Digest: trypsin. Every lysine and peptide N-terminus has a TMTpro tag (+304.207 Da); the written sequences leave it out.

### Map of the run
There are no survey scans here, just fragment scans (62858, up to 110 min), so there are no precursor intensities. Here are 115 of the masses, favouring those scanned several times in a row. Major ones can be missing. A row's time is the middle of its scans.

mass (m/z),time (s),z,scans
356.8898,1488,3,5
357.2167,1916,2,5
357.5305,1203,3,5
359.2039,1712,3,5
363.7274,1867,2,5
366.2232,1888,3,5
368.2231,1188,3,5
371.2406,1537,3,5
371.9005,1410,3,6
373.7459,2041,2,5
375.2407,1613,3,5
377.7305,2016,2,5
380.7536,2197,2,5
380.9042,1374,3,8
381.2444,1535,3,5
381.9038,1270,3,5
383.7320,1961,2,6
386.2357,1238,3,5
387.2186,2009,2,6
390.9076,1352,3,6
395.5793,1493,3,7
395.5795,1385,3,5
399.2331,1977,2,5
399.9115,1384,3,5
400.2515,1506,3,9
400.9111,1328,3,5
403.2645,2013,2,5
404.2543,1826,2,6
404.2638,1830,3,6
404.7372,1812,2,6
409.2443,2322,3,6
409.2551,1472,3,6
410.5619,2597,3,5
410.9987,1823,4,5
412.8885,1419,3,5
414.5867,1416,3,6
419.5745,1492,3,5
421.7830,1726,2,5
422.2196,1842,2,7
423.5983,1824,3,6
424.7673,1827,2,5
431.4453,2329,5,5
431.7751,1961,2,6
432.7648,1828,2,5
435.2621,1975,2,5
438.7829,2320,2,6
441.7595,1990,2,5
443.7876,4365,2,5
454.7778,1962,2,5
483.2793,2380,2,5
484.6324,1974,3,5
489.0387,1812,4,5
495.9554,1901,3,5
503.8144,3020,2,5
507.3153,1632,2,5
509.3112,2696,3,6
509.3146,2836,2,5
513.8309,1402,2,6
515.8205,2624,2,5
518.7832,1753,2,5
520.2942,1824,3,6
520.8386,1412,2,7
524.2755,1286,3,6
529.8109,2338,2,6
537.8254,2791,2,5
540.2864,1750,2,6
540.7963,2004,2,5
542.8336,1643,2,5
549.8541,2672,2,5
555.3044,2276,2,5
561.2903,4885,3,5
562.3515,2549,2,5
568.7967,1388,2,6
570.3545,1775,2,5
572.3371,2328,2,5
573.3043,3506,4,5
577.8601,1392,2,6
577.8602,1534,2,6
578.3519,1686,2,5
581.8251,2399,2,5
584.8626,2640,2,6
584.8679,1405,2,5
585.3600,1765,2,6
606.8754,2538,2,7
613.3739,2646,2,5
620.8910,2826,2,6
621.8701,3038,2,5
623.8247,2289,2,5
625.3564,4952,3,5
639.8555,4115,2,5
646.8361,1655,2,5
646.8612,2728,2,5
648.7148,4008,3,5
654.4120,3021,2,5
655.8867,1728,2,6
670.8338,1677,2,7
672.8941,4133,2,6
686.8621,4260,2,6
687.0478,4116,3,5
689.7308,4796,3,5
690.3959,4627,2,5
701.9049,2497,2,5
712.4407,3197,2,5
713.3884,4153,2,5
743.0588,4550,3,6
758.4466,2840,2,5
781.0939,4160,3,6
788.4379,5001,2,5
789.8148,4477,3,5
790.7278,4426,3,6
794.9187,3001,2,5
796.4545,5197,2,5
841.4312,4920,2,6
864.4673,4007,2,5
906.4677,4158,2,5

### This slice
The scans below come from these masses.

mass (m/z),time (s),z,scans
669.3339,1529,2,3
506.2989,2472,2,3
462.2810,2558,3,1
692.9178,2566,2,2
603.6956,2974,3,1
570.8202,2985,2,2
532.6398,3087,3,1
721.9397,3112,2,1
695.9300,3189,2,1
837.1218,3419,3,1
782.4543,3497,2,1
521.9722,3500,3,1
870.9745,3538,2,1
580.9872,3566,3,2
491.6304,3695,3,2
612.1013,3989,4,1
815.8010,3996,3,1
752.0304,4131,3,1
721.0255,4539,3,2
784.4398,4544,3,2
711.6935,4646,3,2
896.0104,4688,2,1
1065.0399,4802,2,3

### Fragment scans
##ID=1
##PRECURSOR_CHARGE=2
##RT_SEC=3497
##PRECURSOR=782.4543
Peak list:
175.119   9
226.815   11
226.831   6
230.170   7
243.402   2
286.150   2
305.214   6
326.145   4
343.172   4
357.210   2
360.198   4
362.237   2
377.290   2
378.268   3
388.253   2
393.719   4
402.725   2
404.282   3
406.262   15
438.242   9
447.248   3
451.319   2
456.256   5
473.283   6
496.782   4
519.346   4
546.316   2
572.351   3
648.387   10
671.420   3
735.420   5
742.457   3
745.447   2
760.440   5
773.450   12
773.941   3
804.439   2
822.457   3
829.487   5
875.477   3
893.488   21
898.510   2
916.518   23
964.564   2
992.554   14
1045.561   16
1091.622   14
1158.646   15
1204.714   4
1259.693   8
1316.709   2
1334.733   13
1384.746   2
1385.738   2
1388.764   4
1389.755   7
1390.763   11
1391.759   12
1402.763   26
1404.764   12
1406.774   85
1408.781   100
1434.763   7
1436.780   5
Peak assignments: 175.12 -> y1 | 286.15 -> y2-NH3 | 305.21 -> intact tag | 343.17 -> y3-NH3 | 357.21 -> int(SAVV) | 360.20 -> y3 | 378.27 -> a1 | 406.26 -> b1 | 456.26 -> y4-NH3 | 473.28 -> y4 | 519.35 -> b2 | 572.35 -> y5 | 648.39 -> b3 | 671.42 -> y6 | 735.42 -> b4 | 742.46 -> y7 | 773.45 -> p-H2O++ | 773.94 -> p-NH3++ | 804.44 -> b5-H2O | 822.46 -> b5 | 829.49 -> y8 | 875.48 -> b6-H2O | 893.49 -> b6 | 898.51 -> y9-H2O | 916.52 -> y9 | 964.56 -> a7 | 992.55 -> b7 | 1045.56 -> y10 | 1091.62 -> b8 | 1158.65 -> y11 | 1204.71 -> b9
Interpretation: TLESSAVVIGQR (0.99)

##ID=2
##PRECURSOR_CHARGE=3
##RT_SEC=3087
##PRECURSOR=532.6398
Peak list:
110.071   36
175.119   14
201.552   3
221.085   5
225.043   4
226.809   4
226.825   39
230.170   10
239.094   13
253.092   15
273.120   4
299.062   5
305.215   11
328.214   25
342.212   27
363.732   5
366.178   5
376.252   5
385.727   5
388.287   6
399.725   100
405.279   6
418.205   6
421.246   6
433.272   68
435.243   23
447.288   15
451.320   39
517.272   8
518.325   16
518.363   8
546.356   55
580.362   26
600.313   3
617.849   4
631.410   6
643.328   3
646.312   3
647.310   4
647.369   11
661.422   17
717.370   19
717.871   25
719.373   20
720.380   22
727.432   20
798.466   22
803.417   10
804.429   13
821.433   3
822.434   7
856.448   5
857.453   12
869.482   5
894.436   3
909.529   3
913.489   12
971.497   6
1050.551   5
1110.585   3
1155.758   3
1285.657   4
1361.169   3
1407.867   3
Peak assignments: 110.07 -> imm(H) | 253.09 -> int(HD) | 305.22 -> intact tag | 342.21 -> b3++ | 366.18 -> int(IHD) | 399.73 -> b4++ | 405.28 -> a1 | 433.27 -> b1 | 435.24 -> b5++ | 451.32 -> y1 | 517.27 -> y6-NH3++ | 518.36 -> a2 | 546.36 -> b2 | 580.36 -> y2 | 727.43 -> y3 | 798.47 -> y4 | 869.48 -> b5 | 913.49 -> y5 | 1050.55 -> y6
Interpretation: QIHDAFEK (0.99)

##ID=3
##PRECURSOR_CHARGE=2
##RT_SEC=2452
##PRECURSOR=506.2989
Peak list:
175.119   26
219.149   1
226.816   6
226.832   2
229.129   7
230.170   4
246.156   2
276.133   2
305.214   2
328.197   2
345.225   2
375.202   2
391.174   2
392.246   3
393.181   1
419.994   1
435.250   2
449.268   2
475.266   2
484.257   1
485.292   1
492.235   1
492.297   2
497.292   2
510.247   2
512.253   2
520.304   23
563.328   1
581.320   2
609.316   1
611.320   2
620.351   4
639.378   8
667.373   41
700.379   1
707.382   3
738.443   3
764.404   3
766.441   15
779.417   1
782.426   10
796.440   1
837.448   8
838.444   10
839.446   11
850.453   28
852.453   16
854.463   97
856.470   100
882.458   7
Peak assignments: 175.12 -> y1 | 229.13 -> y2-NH3 | 246.16 -> y2 | 276.13 -> int(GAF) | 305.21 -> intact tag | 328.20 -> y3-NH3 | 345.23 -> y3 | 375.20 -> int(GAFV) | 392.25 -> b1 | 449.27 -> b2 | 475.27 -> y4-NH3 | 492.30 -> y4 | 497.29 -> p-H2O++ | 520.30 -> b3 | 563.33 -> y5 | 620.35 -> y6 | 639.38 -> a4 | 667.37 -> b4 | 738.44 -> a5 | 766.44 -> b5
Interpretation: SGAFVAR (0.99)

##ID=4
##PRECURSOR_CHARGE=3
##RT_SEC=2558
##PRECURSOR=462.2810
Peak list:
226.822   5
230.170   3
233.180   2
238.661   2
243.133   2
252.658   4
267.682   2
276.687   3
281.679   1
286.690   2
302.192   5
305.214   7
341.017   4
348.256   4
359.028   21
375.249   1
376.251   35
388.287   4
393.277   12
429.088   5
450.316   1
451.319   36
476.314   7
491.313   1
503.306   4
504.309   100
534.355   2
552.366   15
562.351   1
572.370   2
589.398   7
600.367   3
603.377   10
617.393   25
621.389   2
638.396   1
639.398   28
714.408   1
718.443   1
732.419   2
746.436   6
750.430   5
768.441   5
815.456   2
Peak assignments: 243.13 -> int(IE) | 267.68 -> y2-H2O++ | 276.69 -> y2++ | 305.21 -> intact tag | 348.26 -> a1 | 376.25 -> b1 | 451.32 -> y1 | 476.31 -> a2 | 504.31 -> b2 | 534.36 -> y2-H2O | 552.37 -> y2 | 589.40 -> a3 | 600.37 -> b3-NH3 | 617.39 -> b3 | 621.39 -> y3-H2O | 639.40 -> y3 | 718.44 -> a4 | 746.44 -> b4 | 750.43 -> y4-H2O | 768.44 -> y4 | 815.46 -> b5-H2O
Interpretation: AQIESTK (0.98)

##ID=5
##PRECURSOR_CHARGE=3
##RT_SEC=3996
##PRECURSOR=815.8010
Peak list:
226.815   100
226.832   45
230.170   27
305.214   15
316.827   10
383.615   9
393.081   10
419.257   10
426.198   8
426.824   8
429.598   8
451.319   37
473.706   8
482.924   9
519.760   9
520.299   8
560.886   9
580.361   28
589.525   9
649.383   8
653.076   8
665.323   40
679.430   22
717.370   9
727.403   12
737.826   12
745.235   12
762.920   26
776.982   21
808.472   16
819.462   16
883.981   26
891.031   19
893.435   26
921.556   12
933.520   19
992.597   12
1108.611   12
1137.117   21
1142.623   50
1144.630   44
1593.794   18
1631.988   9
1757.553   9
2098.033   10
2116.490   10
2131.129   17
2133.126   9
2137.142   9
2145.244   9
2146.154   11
Peak assignments: 305.21 -> intact tag | 419.26 -> b1 | 451.32 -> y1 | 580.36 -> y2 | 665.32 -> b3 | 679.43 -> y3 | 727.40 -> b7++ | 762.92 -> b8++ | 776.98 -> y8++ | 808.47 -> y4 | 819.46 -> b9++ | 883.98 -> b10++ | 891.03 -> y10++ | 893.44 -> b5 | 921.56 -> y5 | 933.52 -> b11++ | 992.60 -> y6
Interpretation: NMDIDKQALEVEK (0.99)

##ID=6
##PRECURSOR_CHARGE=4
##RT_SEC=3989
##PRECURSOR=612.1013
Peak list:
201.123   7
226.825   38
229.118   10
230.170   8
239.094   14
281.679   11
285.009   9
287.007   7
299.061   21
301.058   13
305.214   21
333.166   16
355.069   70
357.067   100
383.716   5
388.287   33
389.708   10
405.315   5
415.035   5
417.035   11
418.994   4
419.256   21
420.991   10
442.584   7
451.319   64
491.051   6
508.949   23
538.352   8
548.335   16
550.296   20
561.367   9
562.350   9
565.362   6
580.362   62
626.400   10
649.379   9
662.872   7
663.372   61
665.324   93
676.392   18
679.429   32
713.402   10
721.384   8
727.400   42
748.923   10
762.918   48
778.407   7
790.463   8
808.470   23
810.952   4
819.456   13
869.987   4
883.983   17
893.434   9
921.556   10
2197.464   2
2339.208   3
Same neutral mass as scan 5, in a different charge state and at about the same time. Recurring here: that scan's b8++, b9++, b10++, y1, y2, y3, y4 and y5.
Peak assignments: 201.12 -> int(DI-CO) | 229.12 -> int(DI) | 281.68 -> y2-H2O++ | 305.21 -> intact tag | 419.26 -> b1 | 451.32 -> y1 | 548.34 -> int(DK) | 550.30 -> b2 | 561.37 -> int(KQ) | 562.35 -> y2-H2O | 580.36 -> y2 | 663.37 -> b6++ | 665.32 -> b3 | 676.39 -> int(DKQ) | 679.43 -> y3 | 727.40 -> b7++ | 762.92 -> b8++ | 778.41 -> b4 | 790.46 -> y4-H2O | 808.47 -> y4 | 810.95 -> b9-NH3++ | 819.46 -> b9++ | 883.98 -> b10++ | 893.43 -> b5 | 921.56 -> y5
Interpretation: NMDIDKQALEVEK (0.99)

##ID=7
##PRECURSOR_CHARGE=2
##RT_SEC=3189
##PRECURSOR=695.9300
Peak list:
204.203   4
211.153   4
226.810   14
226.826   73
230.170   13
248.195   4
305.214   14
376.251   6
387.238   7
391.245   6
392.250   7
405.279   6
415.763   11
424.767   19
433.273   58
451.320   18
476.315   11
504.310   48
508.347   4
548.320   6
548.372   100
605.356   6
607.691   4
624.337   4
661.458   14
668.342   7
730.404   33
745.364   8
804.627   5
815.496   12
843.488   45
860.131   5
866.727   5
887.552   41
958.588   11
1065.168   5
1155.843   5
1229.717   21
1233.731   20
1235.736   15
Peak assignments: 305.21 -> intact tag | 387.24 -> y4-NH3++ | 405.28 -> a1 | 433.27 -> b1 | 451.32 -> y1 | 476.32 -> a2 | 504.31 -> b2 | 548.37 -> y2 | 661.46 -> y3 | 730.40 -> b4 | 815.50 -> a5 | 843.49 -> b5 | 887.55 -> y5 | 958.59 -> y6
Interpretation: QAPEIPK (0.98)

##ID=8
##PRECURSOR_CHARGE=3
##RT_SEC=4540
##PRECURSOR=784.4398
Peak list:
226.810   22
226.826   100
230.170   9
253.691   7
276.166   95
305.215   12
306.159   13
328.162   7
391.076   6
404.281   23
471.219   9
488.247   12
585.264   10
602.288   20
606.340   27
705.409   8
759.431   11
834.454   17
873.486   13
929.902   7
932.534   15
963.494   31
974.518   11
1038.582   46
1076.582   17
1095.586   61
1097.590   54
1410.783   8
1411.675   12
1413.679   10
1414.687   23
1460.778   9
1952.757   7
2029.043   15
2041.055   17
Peak assignments: 276.17 -> y2 | 305.22 -> intact tag | 404.28 -> b1 | 471.22 -> y4-NH3 | 488.25 -> y4 | 585.26 -> y5-NH3 | 602.29 -> y5 | 606.34 -> b3 | 705.41 -> b4 | 759.43 -> y10++ | 834.45 -> b5 | 873.49 -> y12++ | 932.53 -> b11++ | 963.49 -> b6 | 974.52 -> y14++ | 1038.58 -> b13++ | 1076.58 -> b7
Interpretation: VSDVEELLQKNPDTR (0.99)

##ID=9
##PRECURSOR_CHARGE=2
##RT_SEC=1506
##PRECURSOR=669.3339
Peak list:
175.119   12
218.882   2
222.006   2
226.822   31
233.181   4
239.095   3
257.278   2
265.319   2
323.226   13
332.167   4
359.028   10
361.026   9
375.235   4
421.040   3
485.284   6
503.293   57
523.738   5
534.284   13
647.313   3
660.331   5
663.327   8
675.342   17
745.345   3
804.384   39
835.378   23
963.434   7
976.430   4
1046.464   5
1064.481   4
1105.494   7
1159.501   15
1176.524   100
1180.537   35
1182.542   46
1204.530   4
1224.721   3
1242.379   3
Peak assignments: 175.12 -> y1 | 375.24 -> y3 | 485.28 -> y4-H2O | 503.29 -> y4 | 534.28 -> b3 | 660.33 -> p-H2O++ | 663.33 -> b4 | 675.34 -> y6 | 804.38 -> y7 | 835.38 -> b6 | 963.43 -> b7 | 976.43 -> y9 | 1046.46 -> b8-H2O | 1064.48 -> b8
Interpretation: GGDEGDQTVR (0.99)

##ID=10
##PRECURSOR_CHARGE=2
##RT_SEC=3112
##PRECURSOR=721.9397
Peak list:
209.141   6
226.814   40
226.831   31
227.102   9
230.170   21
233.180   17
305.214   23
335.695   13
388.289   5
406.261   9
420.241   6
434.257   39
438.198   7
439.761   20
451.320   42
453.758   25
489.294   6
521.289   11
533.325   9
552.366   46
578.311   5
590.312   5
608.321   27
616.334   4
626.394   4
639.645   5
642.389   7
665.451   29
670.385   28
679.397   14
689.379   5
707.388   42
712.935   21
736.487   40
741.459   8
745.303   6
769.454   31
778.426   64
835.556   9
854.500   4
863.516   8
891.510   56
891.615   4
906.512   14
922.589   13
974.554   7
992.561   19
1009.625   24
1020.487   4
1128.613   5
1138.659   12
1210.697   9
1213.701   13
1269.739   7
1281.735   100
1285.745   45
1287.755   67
Peak assignments: 305.21 -> intact tag | 406.26 -> a1 | 434.26 -> b1 | 451.32 -> y1 | 521.29 -> b2 | 552.37 -> y2 | 590.31 -> b3-H2O | 608.32 -> b3 | 665.45 -> y3 | 679.40 -> a4 | 689.38 -> b4-H2O | 707.39 -> b4 | 712.94 -> p-H2O++ | 736.49 -> y4 | 778.43 -> b5 | 835.56 -> y5 | 863.52 -> a6 | 891.51 -> b6 | 922.59 -> y6 | 974.55 -> b7-H2O | 992.56 -> b7 | 1009.63 -> y7
Interpretation: ESSVALTK (0.99)

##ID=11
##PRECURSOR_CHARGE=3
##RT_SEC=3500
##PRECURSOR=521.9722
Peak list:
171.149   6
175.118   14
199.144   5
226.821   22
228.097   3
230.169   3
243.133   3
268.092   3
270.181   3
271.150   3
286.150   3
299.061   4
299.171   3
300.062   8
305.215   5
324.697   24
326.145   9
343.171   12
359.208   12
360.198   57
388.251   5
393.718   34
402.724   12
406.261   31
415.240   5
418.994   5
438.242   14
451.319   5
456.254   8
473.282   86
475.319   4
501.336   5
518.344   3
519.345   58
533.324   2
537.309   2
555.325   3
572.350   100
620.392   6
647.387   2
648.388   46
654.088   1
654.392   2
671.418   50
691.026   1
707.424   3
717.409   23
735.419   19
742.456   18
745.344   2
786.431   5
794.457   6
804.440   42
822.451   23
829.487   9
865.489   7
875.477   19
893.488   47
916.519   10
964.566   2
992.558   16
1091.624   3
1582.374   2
Same neutral mass as scan 1, in a different charge state and at about the same time. Recurring here: that scan's y1, y3, y4, y5, y6, y7, y8 and y9.
Peak assignments: 171.15 -> int(VV-CO) | 175.12 -> y1 | 199.14 -> int(VV) | 243.13 -> int(LE) | 270.18 -> int(AVV) | 286.15 -> y2-NH3 | 299.17 -> int(IGQ) | 305.22 -> intact tag | 343.17 -> y3-NH3 | 360.20 -> y3 | 406.26 -> b1 | 456.25 -> y4-NH3 | 473.28 -> y4 | 501.34 -> b2-H2O | 519.35 -> b2 | 555.33 -> y5-NH3 | 572.35 -> y5 | 620.39 -> a3 | 648.39 -> b3 | 654.39 -> y6-NH3 | 671.42 -> y6 | 707.42 -> a4 | 717.41 -> b4-H2O | 735.42 -> b4 | 742.46 -> y7 | 794.46 -> a5 | 804.44 -> b5-H2O | 822.45 -> b5 | 829.49 -> y8 | 865.49 -> a6 | 875.48 -> b6-H2O | 893.49 -> b6 | 916.52 -> y9 | 964.57 -> a7 | 992.56 -> b7 | 1091.62 -> b8
Interpretation: TLESSAVVIGQR (0.99)

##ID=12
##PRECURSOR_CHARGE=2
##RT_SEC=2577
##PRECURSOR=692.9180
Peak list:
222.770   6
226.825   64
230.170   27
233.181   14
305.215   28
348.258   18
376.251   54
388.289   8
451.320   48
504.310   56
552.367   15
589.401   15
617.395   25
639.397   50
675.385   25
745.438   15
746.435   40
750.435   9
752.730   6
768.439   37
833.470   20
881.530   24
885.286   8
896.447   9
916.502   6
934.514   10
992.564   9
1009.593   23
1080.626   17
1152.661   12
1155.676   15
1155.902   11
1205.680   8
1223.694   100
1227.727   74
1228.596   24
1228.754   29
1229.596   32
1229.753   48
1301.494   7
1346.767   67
The same neutral mass as scan 4, at another charge and at about the same time. The peaks in common include that scan's b1, b2, b3, b4, y1, y2, y3 and y4.
Peak assignments: 305.22 -> intact tag | 348.26 -> a1 | 376.25 -> b1 | 451.32 -> y1 | 504.31 -> b2 | 552.37 -> y2 | 589.40 -> a3 | 617.40 -> b3 | 639.40 -> y3 | 746.44 -> b4 | 750.44 -> y4-H2O | 768.44 -> y4 | 833.47 -> b5 | 881.53 -> y5 | 916.50 -> b6-H2O | 934.51 -> b6 | 992.56 -> y6-NH3 | 1009.59 -> y6
Interpretation: AQIESTK (0.99)

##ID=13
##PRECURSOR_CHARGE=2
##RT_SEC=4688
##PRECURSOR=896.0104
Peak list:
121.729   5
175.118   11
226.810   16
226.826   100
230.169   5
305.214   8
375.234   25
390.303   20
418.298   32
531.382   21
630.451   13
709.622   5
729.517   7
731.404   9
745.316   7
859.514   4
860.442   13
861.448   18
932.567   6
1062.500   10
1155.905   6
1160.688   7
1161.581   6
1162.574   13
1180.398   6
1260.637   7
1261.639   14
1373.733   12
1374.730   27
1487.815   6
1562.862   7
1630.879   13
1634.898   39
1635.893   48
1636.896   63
Peak assignments: 175.12 -> y1 | 305.21 -> intact tag | 375.23 -> y3 | 390.30 -> a1 | 418.30 -> b1 | 531.38 -> b2 | 630.45 -> b3 | 729.52 -> b4 | 731.40 -> y7 | 860.44 -> y8 | 1062.50 -> y10 | 1161.58 -> y11 | 1260.64 -> y12 | 1373.73 -> y13
Interpretation: IIVVSDEVAADTVR (0.99)

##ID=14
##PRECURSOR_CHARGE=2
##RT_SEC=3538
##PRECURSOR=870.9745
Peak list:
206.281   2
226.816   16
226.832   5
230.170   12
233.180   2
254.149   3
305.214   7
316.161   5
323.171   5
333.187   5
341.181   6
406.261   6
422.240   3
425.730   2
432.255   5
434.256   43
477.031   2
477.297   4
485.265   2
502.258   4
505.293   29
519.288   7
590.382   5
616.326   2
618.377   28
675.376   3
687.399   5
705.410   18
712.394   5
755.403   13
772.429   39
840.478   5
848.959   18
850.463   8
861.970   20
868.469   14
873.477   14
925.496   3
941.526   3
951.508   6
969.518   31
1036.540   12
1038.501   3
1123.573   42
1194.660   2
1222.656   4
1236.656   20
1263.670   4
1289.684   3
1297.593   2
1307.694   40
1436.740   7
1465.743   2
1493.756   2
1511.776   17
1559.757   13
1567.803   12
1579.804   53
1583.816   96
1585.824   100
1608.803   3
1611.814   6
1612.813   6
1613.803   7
Peak assignments: 254.15 -> int(PGV) | 305.21 -> intact tag | 316.16 -> y3-NH3 | 333.19 -> y3 | 341.18 -> int(PGVS) | 406.26 -> a1 | 432.26 -> y4 | 434.26 -> b1 | 477.30 -> a2 | 502.26 -> y5-NH3 | 505.29 -> b2 | 519.29 -> y5 | 590.38 -> a3 | 618.38 -> b3 | 675.38 -> y7 | 687.40 -> b4-H2O | 705.41 -> b4 | 755.40 -> y8-NH3 | 772.43 -> y8 | 840.48 -> a5 | 850.46 -> b5-H2O | 861.97 -> p-H2O++ | 868.47 -> b5 | 873.48 -> y9 | 941.53 -> a6 | 951.51 -> b6-H2O | 969.52 -> b6 | 1036.54 -> y10 | 1194.66 -> a9 | 1222.66 -> b9 | 1236.66 -> y12 | 1289.68 -> y13-H2O | 1307.69 -> y13
Interpretation: EALSYTPGVSVGTR (0.99)

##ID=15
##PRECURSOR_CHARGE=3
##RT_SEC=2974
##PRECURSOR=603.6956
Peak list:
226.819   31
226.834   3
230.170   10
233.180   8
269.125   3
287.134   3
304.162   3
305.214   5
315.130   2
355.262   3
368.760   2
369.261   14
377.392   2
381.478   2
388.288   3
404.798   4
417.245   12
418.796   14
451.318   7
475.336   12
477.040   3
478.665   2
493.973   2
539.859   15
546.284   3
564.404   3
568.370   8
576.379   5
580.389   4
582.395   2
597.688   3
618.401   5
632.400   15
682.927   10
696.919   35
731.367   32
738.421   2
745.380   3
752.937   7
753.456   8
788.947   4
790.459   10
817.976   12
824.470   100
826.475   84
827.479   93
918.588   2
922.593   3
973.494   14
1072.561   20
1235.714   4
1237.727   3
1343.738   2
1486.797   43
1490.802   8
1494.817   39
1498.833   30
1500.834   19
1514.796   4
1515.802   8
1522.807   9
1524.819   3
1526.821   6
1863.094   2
Peak assignments: 287.13 -> y2-NH3 | 304.16 -> y2 | 305.21 -> intact tag | 315.13 -> int(EGQ) | 369.26 -> b1++ | 417.25 -> y3 | 418.80 -> b2++ | 475.34 -> b3++ | 539.86 -> b4++ | 546.28 -> y4 | 568.37 -> b5++ | 597.69 -> p-H2O+++ | 632.40 -> b6++ | 696.92 -> b7++ | 731.37 -> y6 | 753.46 -> b8++ | 817.98 -> b9++ | 973.49 -> y8 | 1072.56 -> y9
Interpretation: KVLEGQEIER (0.99)

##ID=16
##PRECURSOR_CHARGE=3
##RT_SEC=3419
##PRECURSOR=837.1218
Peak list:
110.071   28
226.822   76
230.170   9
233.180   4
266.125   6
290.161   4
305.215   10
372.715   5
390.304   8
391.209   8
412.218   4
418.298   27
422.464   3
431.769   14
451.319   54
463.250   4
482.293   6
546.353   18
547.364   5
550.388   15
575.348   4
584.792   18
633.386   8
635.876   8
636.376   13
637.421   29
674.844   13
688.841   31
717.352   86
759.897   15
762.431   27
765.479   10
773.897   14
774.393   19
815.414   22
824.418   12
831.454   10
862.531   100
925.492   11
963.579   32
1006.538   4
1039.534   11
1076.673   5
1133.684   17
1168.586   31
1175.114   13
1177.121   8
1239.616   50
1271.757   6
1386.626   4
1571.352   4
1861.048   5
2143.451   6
Peak assignments: 110.07 -> imm(H) | 266.13 -> int(AHG) | 305.22 -> intact tag | 390.30 -> a1 | 412.22 -> int(PQSV) | 418.30 -> b1 | 431.77 -> y5++ | 451.32 -> y1 | 482.29 -> y6++ | 546.35 -> b2 | 550.39 -> y2 | 633.39 -> b3 | 635.88 -> y9++ | 637.42 -> y3 | 688.84 -> b9++ | 717.35 -> b10++ | 762.43 -> b4 | 765.48 -> y4 | 773.90 -> b11++ | 774.39 -> b11++ 13C | 815.41 -> b12-H2O++ | 824.42 -> b12++ | 831.45 -> p-NH3+++ | 862.53 -> y5 | 925.49 -> b5 | 963.58 -> y6 | 1039.53 -> b6 | 1133.68 -> y8 | 1168.59 -> b7 | 1239.62 -> b8
Interpretation: IQSEYNEAHGITPQSVK (0.99)

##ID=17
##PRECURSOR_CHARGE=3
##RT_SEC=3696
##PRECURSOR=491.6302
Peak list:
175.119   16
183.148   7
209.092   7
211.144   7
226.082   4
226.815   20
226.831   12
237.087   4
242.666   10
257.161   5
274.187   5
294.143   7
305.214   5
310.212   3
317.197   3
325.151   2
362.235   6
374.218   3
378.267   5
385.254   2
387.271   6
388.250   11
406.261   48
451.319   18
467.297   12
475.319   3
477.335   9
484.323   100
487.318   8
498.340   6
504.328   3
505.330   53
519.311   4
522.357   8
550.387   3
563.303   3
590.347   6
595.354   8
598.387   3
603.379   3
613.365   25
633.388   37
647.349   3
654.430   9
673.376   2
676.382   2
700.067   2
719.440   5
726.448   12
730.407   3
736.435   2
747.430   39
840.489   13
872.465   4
Peak assignments: 175.12 -> y1 | 183.15 -> int(PI-CO) | 211.14 -> int(PI) | 242.67 -> y4++ | 257.16 -> y2-NH3 | 274.19 -> y2 | 305.21 -> intact tag | 310.21 -> int(PIV) | 378.27 -> a1 | 387.27 -> y3 | 406.26 -> b1 | 467.30 -> y4-NH3 | 477.34 -> a2 | 484.32 -> y4 | 487.32 -> b2-H2O | 505.33 -> b2 | 595.35 -> y5-H2O | 613.37 -> y5 | 633.39 -> b3 | 719.44 -> a4 | 726.45 -> y6 | 730.41 -> b4-NH3 | 747.43 -> b4 | 840.49 -> y7
Interpretation: TVQNLEPIVR (0.99)

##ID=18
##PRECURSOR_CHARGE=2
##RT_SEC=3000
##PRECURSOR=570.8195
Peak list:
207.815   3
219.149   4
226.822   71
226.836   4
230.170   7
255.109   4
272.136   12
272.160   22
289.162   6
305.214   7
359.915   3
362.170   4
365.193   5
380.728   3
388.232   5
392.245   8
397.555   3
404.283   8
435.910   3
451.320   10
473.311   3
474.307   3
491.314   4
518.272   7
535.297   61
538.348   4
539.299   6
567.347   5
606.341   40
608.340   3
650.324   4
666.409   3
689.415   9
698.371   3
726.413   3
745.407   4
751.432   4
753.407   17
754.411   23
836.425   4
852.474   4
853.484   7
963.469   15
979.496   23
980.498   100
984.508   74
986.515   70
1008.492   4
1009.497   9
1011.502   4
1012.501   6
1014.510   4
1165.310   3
Peak assignments: 272.14 -> y2-NH3 | 289.16 -> y2 | 305.21 -> intact tag | 362.17 -> int(VDF) | 388.23 -> y3 | 392.25 -> b1 | 491.31 -> b2 | 518.27 -> y4-NH3 | 535.30 -> y4 | 606.34 -> b3 | 650.32 -> y5 | 753.41 -> b4 | 852.47 -> b5
Interpretation: SVDFVNR (0.98)

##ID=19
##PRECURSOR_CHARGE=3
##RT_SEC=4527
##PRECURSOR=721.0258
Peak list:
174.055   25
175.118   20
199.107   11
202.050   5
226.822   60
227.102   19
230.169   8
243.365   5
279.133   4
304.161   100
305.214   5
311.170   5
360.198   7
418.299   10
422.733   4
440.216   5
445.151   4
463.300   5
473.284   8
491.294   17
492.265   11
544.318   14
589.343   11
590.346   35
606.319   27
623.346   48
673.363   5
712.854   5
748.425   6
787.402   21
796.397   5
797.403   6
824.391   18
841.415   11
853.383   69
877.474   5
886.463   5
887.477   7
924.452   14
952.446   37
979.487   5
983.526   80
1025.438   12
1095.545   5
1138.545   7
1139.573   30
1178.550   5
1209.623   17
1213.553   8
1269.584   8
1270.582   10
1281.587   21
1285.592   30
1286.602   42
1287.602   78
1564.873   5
Peak assignments: 175.12 -> y1 | 305.21 -> intact tag | 311.17 -> int(PVN) | 360.20 -> y3 | 440.22 -> int(EPVN) | 463.30 -> a1 | 473.28 -> y4 | 491.29 -> b1 | 492.27 -> y9++ | 544.32 -> y5 | 606.32 -> b2 | 673.36 -> y6 | 787.40 -> y7 | 796.40 -> a3 | 824.39 -> b3 | 886.46 -> y8 | 924.45 -> a4 | 952.45 -> b4 | 983.53 -> y9 | 1095.55 -> y10-NH3 | 1178.55 -> b6 | 1209.62 -> y11
Interpretation: WDW[Dioxidation]QPEPVNEALNAR (0.90)

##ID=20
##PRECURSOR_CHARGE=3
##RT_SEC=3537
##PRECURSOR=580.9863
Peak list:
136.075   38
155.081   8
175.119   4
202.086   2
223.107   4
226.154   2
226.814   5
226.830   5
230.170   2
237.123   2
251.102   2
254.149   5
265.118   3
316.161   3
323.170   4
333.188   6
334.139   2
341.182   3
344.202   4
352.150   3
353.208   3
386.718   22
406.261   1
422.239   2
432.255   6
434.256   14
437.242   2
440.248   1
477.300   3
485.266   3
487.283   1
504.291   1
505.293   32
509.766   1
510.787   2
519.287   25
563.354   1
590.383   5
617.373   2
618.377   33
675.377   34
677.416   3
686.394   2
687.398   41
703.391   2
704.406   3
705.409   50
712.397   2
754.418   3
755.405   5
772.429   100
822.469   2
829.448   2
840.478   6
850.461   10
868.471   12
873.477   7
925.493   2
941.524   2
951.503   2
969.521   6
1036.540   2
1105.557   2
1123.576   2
Same neutral mass as scan 14, at another charge and at about the same time. The peaks in common include that scan's b6, y3, y4, y5, y7, y8, y9 and y10.
Peak assignments: 136.08 -> imm(Y) | 155.08 -> int(PG) | 175.12 -> y1 | 223.11 -> int(SY-CO) | 237.12 -> int(YT-CO) | 251.10 -> int(SY) | 254.15 -> int(PGV) | 265.12 -> int(YT) | 316.16 -> y3-NH3 | 333.19 -> y3 | 334.14 -> int(SYT-H2O) | 341.18 -> int(PGVS) | 352.15 -> int(SYT) | 386.72 -> y8++ | 406.26 -> a1 | 432.26 -> y4 | 434.26 -> b1 | 437.24 -> y9++ | 440.25 -> int(PGVSV) | 477.30 -> a2 | 487.28 -> b2-H2O | 505.29 -> b2 | 509.77 -> y10-H2O++ | 519.29 -> y5 | 590.38 -> a3 | 618.38 -> b3 | 675.38 -> y7 | 677.42 -> a4 | 687.40 -> b4-H2O | 705.41 -> b4 | 754.42 -> y8-H2O | 755.41 -> y8-NH3 | 772.43 -> y8 | 840.48 -> a5 | 850.46 -> b5-H2O | 868.47 -> b5 | 873.48 -> y9 | 941.52 -> a6 | 951.50 -> b6-H2O | 969.52 -> b6 | 1036.54 -> y10 | 1105.56 -> y11-H2O
Interpretation: EALSYTPGVSVGTR (0.99)

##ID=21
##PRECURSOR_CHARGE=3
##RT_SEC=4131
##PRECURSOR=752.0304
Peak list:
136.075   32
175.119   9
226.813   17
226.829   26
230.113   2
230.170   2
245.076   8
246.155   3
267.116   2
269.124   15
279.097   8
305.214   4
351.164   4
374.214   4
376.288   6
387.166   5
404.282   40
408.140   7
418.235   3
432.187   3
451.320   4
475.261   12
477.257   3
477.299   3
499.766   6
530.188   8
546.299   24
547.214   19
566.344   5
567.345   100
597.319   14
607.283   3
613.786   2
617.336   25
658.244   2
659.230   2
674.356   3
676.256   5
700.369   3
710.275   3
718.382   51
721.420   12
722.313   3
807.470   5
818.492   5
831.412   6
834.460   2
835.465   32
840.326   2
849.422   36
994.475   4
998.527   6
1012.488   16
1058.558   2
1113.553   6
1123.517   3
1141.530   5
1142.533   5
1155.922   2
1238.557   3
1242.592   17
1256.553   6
Peak assignments: 136.08 -> imm(Y) | 175.12 -> y1 | 230.11 -> int(TQ) | 245.08 -> int(DE) | 246.16 -> y2 | 269.12 -> int(PGN) | 279.10 -> int(YD) | 305.21 -> intact tag | 374.21 -> y3 | 376.29 -> a1 | 404.28 -> b1 | 408.14 -> int(YDE) | 432.19 -> int(YPGN) | 475.26 -> y4 | 546.30 -> y5 | 547.21 -> int(PGNYD) | 567.35 -> b2 | 617.34 -> y6 | 676.26 -> int(PGNYDE) | 700.37 -> y7-H2O | 718.38 -> y7 | 721.42 -> b4 | 807.47 -> a5 | 831.41 -> y8-H2O | 835.47 -> b5 | 849.42 -> y8 | 994.48 -> y9-H2O | 998.53 -> b6 | 1012.49 -> y9 | 1113.55 -> b7 | 1123.52 -> y10-H2O | 1141.53 -> y10 | 1142.53 -> y10 13C | 1242.59 -> b8 | 1256.55 -> y11
Interpretation: VYPGNYDEYMTAATQAR (0.99)

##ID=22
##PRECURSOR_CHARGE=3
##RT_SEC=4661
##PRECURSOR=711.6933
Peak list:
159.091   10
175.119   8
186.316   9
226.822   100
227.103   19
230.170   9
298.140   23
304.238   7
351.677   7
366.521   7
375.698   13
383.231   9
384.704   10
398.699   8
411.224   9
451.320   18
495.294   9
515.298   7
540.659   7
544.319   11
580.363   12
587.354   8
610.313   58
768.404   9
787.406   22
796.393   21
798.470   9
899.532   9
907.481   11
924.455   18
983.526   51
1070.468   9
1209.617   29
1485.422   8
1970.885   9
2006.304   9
Relative to scan 19, the neutral mass is about 28.00 Da lighter. Recurring here: that scan's y1, y5, y7, y9 and y11. Moved by the same mass: that scan's b3 to 796.39, b4 to 924.46.
Peak assignments: 159.09 -> imm(W) | 175.12 -> y1 | 227.10 -> int(PE) | 495.29 -> b1 | 544.32 -> y5 | 610.31 -> b2 | 768.40 -> a3 | 787.41 -> y7 | 796.39 -> b3 | 924.46 -> b4 | 983.53 -> y9 | 1209.62 -> y11
Interpretation: W[Trp->Kynurenin]DWQPEPVNEALNAR (0.90)

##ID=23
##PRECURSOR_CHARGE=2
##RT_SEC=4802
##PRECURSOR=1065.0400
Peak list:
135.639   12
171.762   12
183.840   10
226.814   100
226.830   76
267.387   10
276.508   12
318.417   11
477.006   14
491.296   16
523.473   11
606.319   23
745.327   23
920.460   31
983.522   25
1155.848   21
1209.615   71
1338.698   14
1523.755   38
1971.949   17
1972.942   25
Compared with scan 22, the neutral mass is about 3.99 Da lighter. The peaks in common include scan 22's y9 and y11. Shifted by that mass: scan 22's b1 to 491.30, b2 to 606.32, b4 to 920.46.
Peak assignments: 491.30 -> b1 | 606.32 -> b2 | 920.46 -> b4 | 983.52 -> y9 | 1209.62 -> y11 | 1523.76 -> y13
Interpretation: WDWQPEPVNEALNAR (0.90)

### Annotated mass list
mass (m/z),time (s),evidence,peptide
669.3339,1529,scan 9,GGDEGDQTVR
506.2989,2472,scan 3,SGAFVAR
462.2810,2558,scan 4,AQIESTK
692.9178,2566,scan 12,AQIESTK
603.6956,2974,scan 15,KVLEGQEIER
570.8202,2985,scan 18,SVDFVNR
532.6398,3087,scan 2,QIHDAFEK
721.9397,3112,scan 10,ESSVALTK
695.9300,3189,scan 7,QAPEIPK
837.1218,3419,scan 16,IQSEYNEAHGITPQSVK
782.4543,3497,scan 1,TLESSAVVIGQR
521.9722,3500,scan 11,TLESSAVVIGQR
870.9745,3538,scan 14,EALSYTPGVSVGTR
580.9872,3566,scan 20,EALSYTPGVSVGTR
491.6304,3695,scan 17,TVQNLEPIVR
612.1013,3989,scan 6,NMDIDKQALEVEK
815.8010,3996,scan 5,NMDIDKQALEVEK
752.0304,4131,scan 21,VYPGNYDEYMTAATQAR
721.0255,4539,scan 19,WDW[Dioxidation]QPEPVNEALNAR
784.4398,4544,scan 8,VSDVEELLQKNPDTR
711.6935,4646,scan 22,W[Trp->Kynurenin]DWQPEPVNEALNAR
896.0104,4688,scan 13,IIVVSDEVAADTVR
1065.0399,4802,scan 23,WDWQPEPVNEALNAR